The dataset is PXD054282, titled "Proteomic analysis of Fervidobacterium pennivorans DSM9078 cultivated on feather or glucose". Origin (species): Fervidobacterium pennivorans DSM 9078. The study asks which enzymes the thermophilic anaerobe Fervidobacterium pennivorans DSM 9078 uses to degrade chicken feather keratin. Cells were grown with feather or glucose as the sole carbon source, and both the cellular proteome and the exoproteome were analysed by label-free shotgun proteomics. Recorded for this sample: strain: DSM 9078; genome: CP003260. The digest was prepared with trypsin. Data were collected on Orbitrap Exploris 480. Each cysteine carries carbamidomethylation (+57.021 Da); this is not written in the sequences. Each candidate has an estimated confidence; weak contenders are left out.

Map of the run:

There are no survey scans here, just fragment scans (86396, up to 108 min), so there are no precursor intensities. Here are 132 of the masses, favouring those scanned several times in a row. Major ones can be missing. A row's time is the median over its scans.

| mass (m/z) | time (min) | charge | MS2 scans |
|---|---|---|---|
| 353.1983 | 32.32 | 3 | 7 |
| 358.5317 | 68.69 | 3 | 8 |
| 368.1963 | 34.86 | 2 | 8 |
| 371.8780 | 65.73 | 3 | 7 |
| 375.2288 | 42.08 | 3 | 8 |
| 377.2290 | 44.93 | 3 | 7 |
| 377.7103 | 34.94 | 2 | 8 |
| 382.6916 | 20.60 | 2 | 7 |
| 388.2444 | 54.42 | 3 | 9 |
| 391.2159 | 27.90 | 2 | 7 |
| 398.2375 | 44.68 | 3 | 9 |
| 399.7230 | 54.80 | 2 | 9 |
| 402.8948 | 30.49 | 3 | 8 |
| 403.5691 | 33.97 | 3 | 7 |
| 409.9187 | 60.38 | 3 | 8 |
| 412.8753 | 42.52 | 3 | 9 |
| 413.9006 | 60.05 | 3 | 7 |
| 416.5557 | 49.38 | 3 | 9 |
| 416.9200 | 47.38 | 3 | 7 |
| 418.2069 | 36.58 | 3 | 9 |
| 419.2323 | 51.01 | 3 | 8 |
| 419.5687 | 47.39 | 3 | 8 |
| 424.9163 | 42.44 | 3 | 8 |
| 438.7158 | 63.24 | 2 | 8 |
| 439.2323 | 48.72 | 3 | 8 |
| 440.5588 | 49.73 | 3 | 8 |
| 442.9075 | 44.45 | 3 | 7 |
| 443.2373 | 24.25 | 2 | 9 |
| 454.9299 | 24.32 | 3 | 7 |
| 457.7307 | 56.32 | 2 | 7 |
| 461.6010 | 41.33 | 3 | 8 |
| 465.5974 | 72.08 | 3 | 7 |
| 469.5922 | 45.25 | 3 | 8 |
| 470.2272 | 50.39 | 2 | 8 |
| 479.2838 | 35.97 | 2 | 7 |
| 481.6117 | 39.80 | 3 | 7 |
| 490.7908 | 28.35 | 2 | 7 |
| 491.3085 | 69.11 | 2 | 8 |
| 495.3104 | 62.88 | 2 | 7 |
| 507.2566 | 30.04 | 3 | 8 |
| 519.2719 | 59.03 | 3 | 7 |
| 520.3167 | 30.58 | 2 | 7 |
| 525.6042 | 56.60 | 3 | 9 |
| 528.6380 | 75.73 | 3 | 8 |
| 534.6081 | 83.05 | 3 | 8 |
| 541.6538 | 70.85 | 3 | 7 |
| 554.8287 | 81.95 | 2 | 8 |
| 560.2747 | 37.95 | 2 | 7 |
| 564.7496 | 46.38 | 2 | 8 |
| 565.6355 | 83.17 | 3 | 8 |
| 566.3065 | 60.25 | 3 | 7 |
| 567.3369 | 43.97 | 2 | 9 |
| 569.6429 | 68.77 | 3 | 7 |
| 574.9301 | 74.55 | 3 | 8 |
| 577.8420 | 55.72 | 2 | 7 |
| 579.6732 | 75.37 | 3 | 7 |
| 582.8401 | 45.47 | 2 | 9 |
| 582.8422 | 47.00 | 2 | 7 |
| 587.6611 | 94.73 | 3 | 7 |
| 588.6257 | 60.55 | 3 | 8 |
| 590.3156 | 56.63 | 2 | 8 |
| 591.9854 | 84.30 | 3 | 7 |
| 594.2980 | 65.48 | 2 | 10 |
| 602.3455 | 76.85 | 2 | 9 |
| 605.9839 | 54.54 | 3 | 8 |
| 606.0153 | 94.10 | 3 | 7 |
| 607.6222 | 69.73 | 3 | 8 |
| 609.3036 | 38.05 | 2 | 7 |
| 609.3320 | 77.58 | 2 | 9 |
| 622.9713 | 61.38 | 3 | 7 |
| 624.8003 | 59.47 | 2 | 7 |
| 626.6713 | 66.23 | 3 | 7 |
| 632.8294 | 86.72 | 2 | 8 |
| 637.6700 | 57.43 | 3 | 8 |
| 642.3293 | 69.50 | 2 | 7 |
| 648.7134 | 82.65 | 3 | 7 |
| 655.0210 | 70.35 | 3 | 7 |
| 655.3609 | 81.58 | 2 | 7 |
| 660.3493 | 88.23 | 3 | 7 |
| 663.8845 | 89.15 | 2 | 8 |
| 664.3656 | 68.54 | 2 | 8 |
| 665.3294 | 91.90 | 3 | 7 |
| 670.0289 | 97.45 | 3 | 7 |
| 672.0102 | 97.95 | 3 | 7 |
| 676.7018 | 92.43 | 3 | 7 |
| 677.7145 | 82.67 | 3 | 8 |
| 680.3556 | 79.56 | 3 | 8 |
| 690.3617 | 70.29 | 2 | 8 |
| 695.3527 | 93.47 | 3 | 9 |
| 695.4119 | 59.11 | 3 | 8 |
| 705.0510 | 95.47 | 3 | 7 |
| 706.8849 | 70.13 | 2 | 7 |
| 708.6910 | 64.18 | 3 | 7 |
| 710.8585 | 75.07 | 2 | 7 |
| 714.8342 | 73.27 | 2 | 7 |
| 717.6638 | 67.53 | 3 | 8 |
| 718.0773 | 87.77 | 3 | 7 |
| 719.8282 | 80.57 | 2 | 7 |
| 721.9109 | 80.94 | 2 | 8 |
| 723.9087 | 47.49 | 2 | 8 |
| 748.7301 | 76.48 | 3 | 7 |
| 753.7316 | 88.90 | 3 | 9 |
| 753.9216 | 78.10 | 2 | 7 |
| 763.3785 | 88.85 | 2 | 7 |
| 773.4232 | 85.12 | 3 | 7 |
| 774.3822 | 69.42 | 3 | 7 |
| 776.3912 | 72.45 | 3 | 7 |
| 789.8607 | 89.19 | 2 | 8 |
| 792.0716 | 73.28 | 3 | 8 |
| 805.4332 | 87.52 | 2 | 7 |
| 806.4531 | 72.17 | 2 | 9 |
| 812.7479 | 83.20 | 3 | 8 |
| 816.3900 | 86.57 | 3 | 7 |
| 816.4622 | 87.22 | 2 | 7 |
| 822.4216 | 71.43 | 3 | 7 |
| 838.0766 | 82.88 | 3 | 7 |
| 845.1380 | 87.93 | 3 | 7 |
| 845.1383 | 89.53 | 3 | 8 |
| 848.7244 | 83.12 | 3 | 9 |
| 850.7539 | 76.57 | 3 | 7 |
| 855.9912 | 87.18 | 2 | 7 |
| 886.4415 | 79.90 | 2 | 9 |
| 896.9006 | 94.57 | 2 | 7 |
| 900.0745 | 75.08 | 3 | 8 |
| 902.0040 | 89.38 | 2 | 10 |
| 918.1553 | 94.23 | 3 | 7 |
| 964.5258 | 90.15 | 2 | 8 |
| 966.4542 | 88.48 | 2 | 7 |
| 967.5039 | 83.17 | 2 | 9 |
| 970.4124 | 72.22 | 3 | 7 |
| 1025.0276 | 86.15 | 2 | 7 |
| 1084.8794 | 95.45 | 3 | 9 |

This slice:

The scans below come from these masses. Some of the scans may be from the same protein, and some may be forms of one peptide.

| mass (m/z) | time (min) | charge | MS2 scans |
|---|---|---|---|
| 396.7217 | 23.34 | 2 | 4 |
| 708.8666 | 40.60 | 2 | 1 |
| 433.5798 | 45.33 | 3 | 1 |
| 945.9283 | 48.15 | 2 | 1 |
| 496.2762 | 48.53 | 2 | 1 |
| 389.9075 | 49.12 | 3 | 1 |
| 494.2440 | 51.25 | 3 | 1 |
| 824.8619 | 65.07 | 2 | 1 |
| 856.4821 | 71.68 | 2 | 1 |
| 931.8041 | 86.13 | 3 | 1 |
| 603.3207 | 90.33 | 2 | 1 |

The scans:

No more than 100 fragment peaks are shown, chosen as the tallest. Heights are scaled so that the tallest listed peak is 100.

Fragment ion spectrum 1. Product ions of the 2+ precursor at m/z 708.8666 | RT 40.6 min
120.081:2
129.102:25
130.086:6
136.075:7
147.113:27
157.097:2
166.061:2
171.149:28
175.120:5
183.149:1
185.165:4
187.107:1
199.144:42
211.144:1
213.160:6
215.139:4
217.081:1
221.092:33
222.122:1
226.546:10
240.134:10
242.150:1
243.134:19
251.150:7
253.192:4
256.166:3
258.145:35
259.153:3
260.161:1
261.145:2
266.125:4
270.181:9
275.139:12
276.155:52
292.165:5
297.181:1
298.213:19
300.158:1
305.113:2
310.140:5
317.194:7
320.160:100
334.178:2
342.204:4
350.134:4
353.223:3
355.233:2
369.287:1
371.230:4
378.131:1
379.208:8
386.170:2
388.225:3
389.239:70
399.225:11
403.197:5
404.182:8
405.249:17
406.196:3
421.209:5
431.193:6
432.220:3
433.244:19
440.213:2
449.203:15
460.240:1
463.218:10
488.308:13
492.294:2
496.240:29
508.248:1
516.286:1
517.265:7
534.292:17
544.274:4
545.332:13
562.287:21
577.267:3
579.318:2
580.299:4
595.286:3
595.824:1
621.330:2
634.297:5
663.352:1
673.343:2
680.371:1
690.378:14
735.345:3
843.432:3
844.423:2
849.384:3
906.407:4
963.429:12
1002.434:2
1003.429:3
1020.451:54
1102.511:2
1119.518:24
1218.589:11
Annotation:
1020.451 y11
199.144 b2
171.149 a2
1119.518 y12
298.213 b3
963.429 y10
1218.589 y13
317.194 y3
175.120 y1
634.297 y6
906.407 y9
735.345 y7
1003.429 y11-NH3
256.166 internal-VVG
849.384 y8
432.220 y4
355.233 internal-VVVG
1002.434 y11-H2O
Sequence: VVVVGGGNTAMDAAR
Conf.: 99%
Lower-ranked matches: nothing close
From: NADPH-dependent glutamate synthase, homotetrameric (Ferpe_0435, H9UAN2)

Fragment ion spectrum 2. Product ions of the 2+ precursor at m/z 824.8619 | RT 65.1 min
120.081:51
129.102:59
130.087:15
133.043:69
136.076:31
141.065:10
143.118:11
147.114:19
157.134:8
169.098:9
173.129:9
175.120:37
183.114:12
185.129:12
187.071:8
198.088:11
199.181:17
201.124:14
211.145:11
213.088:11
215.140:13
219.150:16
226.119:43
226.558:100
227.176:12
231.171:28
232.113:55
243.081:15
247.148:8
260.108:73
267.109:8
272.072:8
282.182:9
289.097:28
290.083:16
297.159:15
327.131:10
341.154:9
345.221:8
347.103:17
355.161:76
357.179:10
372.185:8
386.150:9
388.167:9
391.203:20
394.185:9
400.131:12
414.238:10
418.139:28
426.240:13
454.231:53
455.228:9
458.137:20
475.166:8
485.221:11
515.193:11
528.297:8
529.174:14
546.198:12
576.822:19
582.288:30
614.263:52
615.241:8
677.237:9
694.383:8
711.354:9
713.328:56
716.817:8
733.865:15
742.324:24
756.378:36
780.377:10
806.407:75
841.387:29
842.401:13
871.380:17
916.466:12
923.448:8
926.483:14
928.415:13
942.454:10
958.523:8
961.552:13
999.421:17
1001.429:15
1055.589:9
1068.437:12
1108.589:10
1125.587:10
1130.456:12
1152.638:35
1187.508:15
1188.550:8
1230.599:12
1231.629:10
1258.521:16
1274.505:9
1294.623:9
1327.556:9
Annotation:
260.108 b2
133.043 immonium C(cam)
713.328 b6
232.113 a2
614.263 b5
841.387 b7
231.171 y2
391.203 y3
1258.521 b11
1001.429 b8
1130.456 b9
485.221 b4
Sequence: VCPQEVQCEGACVL
Conf.: 99%
Lower-ranked matches: nothing close
From: NADPH-dependent glutamate synthase, homotetrameric (Ferpe_0435, H9UAN2)

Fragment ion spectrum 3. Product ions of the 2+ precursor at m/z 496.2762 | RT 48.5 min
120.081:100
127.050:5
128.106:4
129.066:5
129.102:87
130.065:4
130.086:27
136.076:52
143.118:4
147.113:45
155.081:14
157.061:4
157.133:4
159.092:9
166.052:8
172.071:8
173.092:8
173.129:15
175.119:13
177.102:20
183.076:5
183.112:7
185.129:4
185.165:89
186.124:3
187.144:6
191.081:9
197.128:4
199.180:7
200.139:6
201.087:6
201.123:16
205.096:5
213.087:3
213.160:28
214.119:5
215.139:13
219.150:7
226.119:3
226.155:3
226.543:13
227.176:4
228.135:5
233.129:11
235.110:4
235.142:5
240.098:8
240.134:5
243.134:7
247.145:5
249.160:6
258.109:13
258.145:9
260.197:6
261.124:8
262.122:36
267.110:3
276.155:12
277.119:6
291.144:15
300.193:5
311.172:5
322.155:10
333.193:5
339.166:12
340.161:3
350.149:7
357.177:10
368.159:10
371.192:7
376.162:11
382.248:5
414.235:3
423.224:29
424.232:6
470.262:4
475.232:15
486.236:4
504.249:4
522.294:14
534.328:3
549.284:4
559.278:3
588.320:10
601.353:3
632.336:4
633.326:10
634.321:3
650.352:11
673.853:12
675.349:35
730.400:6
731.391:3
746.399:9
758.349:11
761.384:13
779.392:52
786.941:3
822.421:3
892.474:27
Annotation:
120.081 immonium F
185.165 a2
129.102 y1-H2O
779.392 y6
147.113 y1
423.224 y3
213.160 b2
130.086 y1-NH3
892.474 y7
522.294 y4
761.384 y6-H2O
276.155 y2
339.166 internal-EQV-H2O
650.352 y5
357.177 internal-EQV
633.326 y5-NH3
258.145 y2-H2O
371.192 internal-LEQ
632.336 y5-H2O
470.262 b4
Sequence: VLEQVFEK
Conf.: 98%
Lower-ranked matches: nothing close
From: Cell envelope-related function transcriptional attenuator common domain protein (Ferpe_0736, H9UBG3)

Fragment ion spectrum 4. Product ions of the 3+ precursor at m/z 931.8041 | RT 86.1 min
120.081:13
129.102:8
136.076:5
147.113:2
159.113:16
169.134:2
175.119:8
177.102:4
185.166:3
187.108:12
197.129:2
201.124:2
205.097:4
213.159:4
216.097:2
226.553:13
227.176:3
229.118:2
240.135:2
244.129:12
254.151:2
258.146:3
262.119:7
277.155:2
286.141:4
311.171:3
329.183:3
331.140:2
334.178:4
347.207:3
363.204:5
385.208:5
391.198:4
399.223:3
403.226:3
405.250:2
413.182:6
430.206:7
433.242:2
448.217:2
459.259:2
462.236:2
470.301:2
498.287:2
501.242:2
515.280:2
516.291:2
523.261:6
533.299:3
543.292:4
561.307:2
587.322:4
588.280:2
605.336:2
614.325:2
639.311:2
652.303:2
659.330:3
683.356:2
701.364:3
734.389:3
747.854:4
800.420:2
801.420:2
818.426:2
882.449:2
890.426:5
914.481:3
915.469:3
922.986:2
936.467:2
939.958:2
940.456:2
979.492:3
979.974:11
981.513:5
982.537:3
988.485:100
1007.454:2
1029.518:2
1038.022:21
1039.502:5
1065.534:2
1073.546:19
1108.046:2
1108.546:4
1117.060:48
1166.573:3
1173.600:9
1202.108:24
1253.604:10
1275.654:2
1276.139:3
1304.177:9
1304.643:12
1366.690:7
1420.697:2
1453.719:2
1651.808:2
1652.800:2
Annotation:
988.485 y17++
1117.060 y20++
1202.108 y22++
1038.022 y18++
1073.546 y19++
159.113 a2
120.081 immonium F
244.129 b3
187.108 b2
979.974 y17-NH3++
1304.177 y24++
1173.600 y21++
175.119 y1
262.119 internal-GFG
430.206 b5-H2O
523.261 y4
136.076 immonium Y
385.208 internal-VGVE
890.426 y15++
363.204 a4
391.198 b4
177.102 internal-GF-CO
1108.546 y20-NH3++
747.854 y12++
205.097 internal-GF
286.141 internal-GVE
543.292 b6-H2O
979.492 y17-H2O++
701.364 b8-H2O
329.183 internal-GLSA
258.146 internal-GLS
652.303 y5
1108.046 y20-H2O++
940.456 y16++ isotope
1029.518 y18-NH3++
197.129 internal-VP
169.134 internal-VP-CO
240.135 internal-GLS-H2O
818.426 b9
1275.654 y23++
1007.454 y8-NH3
254.151 internal-PVG
201.124 internal-LS
800.420 b9-H2O
229.118 internal-VE
939.958 y16++
1453.719 b16-NH3
561.307 b6
448.217 b5
Sequence: SVGFGLSAVPVGVENGWISREEGYQR
Conf.: 99%
Lower-ranked matches: nothing close
From: Glycoamylase-like domain-containing protein (Ferpe_0806, H9UBM9)

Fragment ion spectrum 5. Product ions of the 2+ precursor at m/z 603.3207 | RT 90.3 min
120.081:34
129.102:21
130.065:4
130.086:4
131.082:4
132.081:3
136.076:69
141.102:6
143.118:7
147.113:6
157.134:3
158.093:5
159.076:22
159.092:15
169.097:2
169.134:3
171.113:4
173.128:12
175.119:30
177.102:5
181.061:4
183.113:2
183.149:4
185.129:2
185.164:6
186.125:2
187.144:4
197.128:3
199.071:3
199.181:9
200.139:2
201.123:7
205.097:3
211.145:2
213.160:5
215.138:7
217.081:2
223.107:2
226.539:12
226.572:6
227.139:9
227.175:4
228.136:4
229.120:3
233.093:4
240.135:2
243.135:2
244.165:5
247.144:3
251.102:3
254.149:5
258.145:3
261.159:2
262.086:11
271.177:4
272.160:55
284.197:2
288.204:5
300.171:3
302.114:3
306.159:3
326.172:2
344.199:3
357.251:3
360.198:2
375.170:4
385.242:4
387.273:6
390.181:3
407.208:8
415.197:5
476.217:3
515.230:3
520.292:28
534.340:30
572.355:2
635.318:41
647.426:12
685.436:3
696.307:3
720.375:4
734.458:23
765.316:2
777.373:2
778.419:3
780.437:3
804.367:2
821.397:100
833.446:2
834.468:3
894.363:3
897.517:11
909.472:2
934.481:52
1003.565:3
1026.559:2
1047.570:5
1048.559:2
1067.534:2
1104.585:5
Annotation:
821.397 y6
272.160 b3
934.481 y7
635.318 y5
175.119 y1
520.292 y4
159.076 b2
159.092 immonium W
199.181 internal-LL-CO
407.208 y3
201.123 internal-DI-CO
215.138 internal-IT
143.118 internal-GL-CO
158.093 y1-NH3
415.197 internal-LWD
254.149 b3-H2O
1047.570 y8
1104.585 y9
244.165 a3
131.082 a2
385.242 b4
171.113 internal-GL
187.144 internal-IT-CO
227.175 internal-LL
306.159 y2
300.171 internal-LW
390.181 y3-NH3
357.251 a4
197.128 internal-IT-H2O
302.114 internal-WD
229.120 internal-DI
804.367 y6-NH3
284.197 internal-GLL
Sequence: TGLLWDITMR
Conf.: 99%
Lower-ranked matches: nothing close
From: Glycoamylase-like domain-containing protein (Ferpe_0806, H9UBM9)

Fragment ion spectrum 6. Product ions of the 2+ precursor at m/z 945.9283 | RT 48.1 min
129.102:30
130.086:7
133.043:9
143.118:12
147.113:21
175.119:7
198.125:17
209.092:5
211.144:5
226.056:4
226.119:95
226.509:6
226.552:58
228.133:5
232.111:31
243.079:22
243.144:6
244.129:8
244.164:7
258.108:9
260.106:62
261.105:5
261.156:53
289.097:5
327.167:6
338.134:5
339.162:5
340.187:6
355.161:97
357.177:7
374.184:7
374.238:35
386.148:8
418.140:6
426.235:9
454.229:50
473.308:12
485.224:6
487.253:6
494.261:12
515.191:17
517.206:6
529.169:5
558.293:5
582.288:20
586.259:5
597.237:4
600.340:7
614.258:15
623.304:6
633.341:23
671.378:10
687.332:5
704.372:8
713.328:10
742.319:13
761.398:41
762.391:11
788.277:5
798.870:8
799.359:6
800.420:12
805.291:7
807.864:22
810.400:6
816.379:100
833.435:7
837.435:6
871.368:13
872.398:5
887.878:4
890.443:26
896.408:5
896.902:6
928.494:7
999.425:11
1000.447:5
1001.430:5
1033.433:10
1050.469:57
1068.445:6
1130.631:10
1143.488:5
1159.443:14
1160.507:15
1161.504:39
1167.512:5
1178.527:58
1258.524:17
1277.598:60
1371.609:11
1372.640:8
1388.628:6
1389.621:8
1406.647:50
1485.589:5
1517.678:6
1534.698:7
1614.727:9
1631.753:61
Compared with scan 2, this peptide measures about 242.13 Da heavier. Recurring here: that scan's b2, b4, b5, b6, b8 and b11. Shifted by that mass: that scan's y2 to 473.308 (y4 here), y3 to 633.341 (y5 here).
Annotation:
816.379 y14++
355.161 internal-PQE
226.119 internal-PQ
260.106 b2
1631.753 y14
1277.598 y11
1178.527 y10
1050.469 y9
261.156 y2
1406.647 y12
454.229 internal-PQEV
761.398 y7
1161.504 y10-NH3
374.238 y3
232.111 a2
129.102 y1-H2O
890.443 y8
633.341 y5
807.864 y14-NH3++
147.113 y1
582.288 internal-PQEVQ
1258.524 b11
515.191 internal-CPQE
198.125 internal-PQ-CO
1160.507 y10-H2O
614.258 b5
742.319 internal-PQEVQC
473.308 y4
713.328 b6
1033.433 y9-NH3
133.043 immonium C(cam)
258.108 internal-QE
1614.727 y14-NH3
704.372 y6
386.148 internal-CPQ
244.129 y2-NH3
1389.621 y12-NH3
1534.698 y13
357.177 internal-QEV
130.086 y1-NH3
1388.628 y12-H2O
418.140 internal-QCE
485.224 b4
517.206 internal-EVQC
1517.678 y13-NH3
243.144 y2-H2O
228.133 internal-VQ
289.097 internal-QC
1001.430 b8
887.878 y15-NH3++
597.237 b5-NH3
Sequence: VCPQEVQCEGACVLNK
Conf.: 99%
Lower-ranked matches: nothing close
From: NADPH-dependent glutamate synthase, homotetrameric (Ferpe_0435, H9UAN2)

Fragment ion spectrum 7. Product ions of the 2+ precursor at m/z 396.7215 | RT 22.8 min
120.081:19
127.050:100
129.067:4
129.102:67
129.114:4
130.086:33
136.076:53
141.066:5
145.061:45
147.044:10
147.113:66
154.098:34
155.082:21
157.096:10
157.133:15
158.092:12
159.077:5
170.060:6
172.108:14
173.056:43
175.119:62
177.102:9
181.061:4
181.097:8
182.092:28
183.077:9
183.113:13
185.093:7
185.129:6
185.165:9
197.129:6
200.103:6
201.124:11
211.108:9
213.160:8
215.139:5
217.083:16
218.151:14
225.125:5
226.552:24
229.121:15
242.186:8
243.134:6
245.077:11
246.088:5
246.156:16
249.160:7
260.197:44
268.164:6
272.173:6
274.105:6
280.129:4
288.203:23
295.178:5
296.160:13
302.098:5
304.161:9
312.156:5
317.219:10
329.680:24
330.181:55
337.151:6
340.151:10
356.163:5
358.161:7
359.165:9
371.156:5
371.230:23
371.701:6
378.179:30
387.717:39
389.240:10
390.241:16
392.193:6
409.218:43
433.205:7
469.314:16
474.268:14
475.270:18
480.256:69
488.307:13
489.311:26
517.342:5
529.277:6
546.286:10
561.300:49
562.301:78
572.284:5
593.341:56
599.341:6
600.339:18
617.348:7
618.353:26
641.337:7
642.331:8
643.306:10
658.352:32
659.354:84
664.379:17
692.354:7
Annotation:
480.256 y4
175.119 y1
593.341 y5
136.076 immonium Y
409.218 y3
387.717 prec-H2O++
182.092 b2-H2O
664.379 y6
246.156 y2
172.108 a2
296.160 b3-NH3
158.092 y1-NH3
183.077 b2-NH3
200.103 b2
392.193 y3-NH3
529.277 b5-H2O
295.178 b3-H2O
129.114 immonium R
Sequence: QALAYAR
Conf.: 99%
Lower-ranked matches: nothing close
From: Cell envelope-related function transcriptional attenuator common domain protein (Ferpe_0736, H9UBG3)

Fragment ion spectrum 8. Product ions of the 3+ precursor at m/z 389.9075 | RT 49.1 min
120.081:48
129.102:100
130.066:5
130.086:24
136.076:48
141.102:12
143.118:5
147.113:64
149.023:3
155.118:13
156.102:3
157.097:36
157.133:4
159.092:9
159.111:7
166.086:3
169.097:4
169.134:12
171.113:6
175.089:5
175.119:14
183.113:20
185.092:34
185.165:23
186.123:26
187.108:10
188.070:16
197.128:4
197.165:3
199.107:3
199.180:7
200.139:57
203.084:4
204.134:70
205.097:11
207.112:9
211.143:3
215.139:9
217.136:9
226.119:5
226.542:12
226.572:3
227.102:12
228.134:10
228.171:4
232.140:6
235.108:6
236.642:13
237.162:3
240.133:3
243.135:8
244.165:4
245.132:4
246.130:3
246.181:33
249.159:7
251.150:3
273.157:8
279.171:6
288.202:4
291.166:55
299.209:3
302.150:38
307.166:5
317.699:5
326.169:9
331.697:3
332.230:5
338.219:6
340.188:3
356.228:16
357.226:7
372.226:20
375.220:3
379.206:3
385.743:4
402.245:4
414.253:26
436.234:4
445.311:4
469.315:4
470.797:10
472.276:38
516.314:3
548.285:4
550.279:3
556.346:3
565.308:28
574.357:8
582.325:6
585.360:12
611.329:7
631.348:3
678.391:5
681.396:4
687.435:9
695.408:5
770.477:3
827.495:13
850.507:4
Annotation:
129.102 y1-H2O
147.113 y1
200.139 a2
472.276 y4
246.181 y2
414.253 y8++
130.086 y1-NH3
356.228 internal-LGGK
236.642 y4++
827.495 y8
585.360 y5
228.134 b2
470.797 y9++
326.169 internal-PEV
385.743 y7++
228.171 y2-H2O
375.220 y3
340.188 internal-LPE
299.209 internal-GKL
770.477 y7
Sequence: NLLGGKLPEVK
Conf.: 99%
Lower-ranked matches: nothing close
From: Cell envelope-related function transcriptional attenuator common domain protein (Ferpe_0736, H9UBG3)

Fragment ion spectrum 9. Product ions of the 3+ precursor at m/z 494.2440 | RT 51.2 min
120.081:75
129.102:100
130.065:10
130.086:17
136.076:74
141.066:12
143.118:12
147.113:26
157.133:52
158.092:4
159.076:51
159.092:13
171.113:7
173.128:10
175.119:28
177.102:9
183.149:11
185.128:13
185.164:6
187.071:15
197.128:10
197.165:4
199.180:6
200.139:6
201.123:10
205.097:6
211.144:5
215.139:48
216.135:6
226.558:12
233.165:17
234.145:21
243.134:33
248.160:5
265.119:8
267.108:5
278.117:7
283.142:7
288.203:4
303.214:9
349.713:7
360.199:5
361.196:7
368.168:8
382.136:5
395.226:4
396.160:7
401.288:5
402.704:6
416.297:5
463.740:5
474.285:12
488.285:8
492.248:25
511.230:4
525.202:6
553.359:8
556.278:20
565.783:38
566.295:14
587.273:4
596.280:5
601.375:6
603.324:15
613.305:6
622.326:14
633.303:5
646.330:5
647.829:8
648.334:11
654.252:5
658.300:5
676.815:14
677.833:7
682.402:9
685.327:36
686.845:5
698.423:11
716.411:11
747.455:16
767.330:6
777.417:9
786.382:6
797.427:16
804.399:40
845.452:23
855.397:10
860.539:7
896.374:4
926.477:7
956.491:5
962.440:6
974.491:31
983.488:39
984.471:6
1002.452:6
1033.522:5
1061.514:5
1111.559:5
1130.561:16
Annotation:
129.102 y1-H2O
136.076 immonium Y
159.076 a2
147.113 y1
234.145 y2
130.086 y1-NH3
187.071 b2
566.295 y9++
159.092 immonium W
648.334 y10++ isotope
647.829 y10++
216.135 y2-H2O
962.440 b8
395.226 y6++
Sequence: DAYNLDRNWVSK
Conf.: 99%
Lower-ranked matches: nothing close
From: Glycoamylase-like domain-containing protein (Ferpe_0806, H9UBM9)

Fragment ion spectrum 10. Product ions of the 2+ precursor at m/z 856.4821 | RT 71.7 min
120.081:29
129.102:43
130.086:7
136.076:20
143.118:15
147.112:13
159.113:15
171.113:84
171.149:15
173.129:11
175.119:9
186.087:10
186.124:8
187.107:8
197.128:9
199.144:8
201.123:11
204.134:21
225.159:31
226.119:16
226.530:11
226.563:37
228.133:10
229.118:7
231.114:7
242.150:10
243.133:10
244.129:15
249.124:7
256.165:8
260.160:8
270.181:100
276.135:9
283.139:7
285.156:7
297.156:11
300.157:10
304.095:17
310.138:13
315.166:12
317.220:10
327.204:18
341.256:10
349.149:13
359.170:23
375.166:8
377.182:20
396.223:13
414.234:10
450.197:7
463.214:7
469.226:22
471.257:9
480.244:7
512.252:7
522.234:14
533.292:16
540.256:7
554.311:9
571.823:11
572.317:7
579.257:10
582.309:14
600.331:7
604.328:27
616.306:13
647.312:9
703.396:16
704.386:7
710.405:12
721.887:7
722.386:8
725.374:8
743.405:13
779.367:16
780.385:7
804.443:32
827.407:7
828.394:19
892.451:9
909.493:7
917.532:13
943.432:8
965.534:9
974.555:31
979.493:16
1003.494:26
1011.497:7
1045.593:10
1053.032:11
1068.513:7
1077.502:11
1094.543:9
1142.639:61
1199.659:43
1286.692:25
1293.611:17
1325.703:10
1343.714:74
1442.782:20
Annotation:
270.181 b3
171.113 b2
1343.714 y15
1142.639 y12
1199.659 y13
129.102 y1-H2O
804.443 y8
974.555 y10
604.328 y6
1286.692 y14
204.134 y2
1442.782 y16
327.204 internal-AVVG
533.292 y5
226.119 internal-GPA
703.396 y7
171.149 internal-VV-CO
143.118 a2
244.129 internal-VGS
917.532 y9
147.112 y1
201.123 internal-TV
173.129 internal-TV-CO
571.823 y12++
1045.593 y11
317.220 y3
1325.703 y15-H2O
243.133 internal-EL
242.150 internal-AGL
300.157 internal-ELG
186.124 y2-H2O
187.107 y2-NH3
199.144 internal-VV
256.165 internal-VVG
600.331 y13++
130.086 y1-NH3
283.139 internal-GPAG
Sequence: VAVVGSGPAGLTVASELGK
Conf.: 99%
Lower-ranked matches: nothing close
From: NADPH-dependent glutamate synthase, homotetrameric (Ferpe_0435, H9UAN2)
Probably mixed in: NFSEHTVQFSDGINVIYGPNGSGK, charge 3, m/z 856.41; its peaks: b3 349.149, y7 616.306, y8 779.367, y9 892.451

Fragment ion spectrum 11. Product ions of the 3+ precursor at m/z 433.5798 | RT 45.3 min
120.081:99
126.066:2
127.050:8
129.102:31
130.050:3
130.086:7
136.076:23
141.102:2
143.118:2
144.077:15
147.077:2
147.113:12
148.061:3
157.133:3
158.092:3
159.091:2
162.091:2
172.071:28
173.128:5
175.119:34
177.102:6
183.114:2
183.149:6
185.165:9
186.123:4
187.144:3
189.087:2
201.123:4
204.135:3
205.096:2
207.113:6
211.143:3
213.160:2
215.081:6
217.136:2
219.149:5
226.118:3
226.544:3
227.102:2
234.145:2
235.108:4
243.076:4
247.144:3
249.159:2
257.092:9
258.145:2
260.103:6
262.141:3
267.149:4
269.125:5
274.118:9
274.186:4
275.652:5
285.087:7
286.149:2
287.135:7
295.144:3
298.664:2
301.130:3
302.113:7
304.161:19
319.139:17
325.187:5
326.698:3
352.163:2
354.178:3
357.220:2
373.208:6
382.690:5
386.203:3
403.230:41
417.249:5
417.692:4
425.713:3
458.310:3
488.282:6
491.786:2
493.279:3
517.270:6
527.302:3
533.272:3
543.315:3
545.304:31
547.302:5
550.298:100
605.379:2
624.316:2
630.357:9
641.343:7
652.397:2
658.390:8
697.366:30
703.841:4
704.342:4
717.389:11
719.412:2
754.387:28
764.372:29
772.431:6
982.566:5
Annotation:
175.119 y1
545.304 y5
304.161 y2
658.390 y6
287.135 y2-NH3
641.343 b6
488.282 y4
772.431 y7
417.249 y3
982.566 y9
158.092 y1-NH3
527.302 b5
624.316 b6-NH3
491.786 y9++
286.149 y2-H2O
Sequence: MGKPINIGALER
Conf.: 99%
Lower-ranked matches: nothing close
From: NADPH-dependent glutamate synthase, homotetrameric (Ferpe_0435, H9UAN2)

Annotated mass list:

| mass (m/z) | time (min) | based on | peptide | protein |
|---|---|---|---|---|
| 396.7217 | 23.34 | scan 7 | QALAYAR | Cell envelope-related function transcriptional attenuator common domain protein (H9UBG3) |
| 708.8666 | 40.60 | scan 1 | VVVVGGGNTAMDAAR | NADPH-dependent glutamate synthase, homotetrameric (H9UAN2) |
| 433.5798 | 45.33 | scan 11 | MGKPINIGALER | NADPH-dependent glutamate synthase, homotetrameric (H9UAN2) |
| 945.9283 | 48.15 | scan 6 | VCPQEVQCEGACVLNK | NADPH-dependent glutamate synthase, homotetrameric (H9UAN2) |
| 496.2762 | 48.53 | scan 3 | VLEQVFEK | Cell envelope-related function transcriptional attenuator common domain protein (H9UBG3) |
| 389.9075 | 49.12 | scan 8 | NLLGGKLPEVK | Cell envelope-related function transcriptional attenuator common domain protein (H9UBG3) |
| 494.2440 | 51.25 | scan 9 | DAYNLDRNWVSK | Glycoamylase-like domain-containing protein (H9UBM9) |
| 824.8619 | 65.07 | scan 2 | VCPQEVQCEGACVL | NADPH-dependent glutamate synthase, homotetrameric (H9UAN2) |
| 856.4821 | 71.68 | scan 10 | VAVVGSGPAGLTVASELGK | NADPH-dependent glutamate synthase, homotetrameric (H9UAN2) |
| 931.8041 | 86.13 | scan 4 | SVGFGLSAVPVGVENGWISREEGYQR | Glycoamylase-like domain-containing protein (H9UBM9) |
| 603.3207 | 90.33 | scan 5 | TGLLWDITMR | Glycoamylase-like domain-containing protein (H9UBM9) |

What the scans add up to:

- Scans 1, 2, 6, 10 and 11: 5 peptides of NADPH-dependent glutamate synthase, homotetrameric (Ferpe_0435, H9UAN2). These scans cover residues 90-117, 160-178 and 299-313 of its 476 residues.
- Scans 3, 7 and 8: 3 peptides of Cell envelope-related function transcriptional attenuator common domain protein (Ferpe_0736, H9UBG3). These scans cover residues 181-191, 202-208 and 226-233 of its 318 residues.
- Scans 4, 5 and 9: 3 peptides of Glycoamylase-like domain-containing protein (Ferpe_0806, H9UBM9). These scans cover residues 46-71, 341-352 and 371-380 of its 399 residues.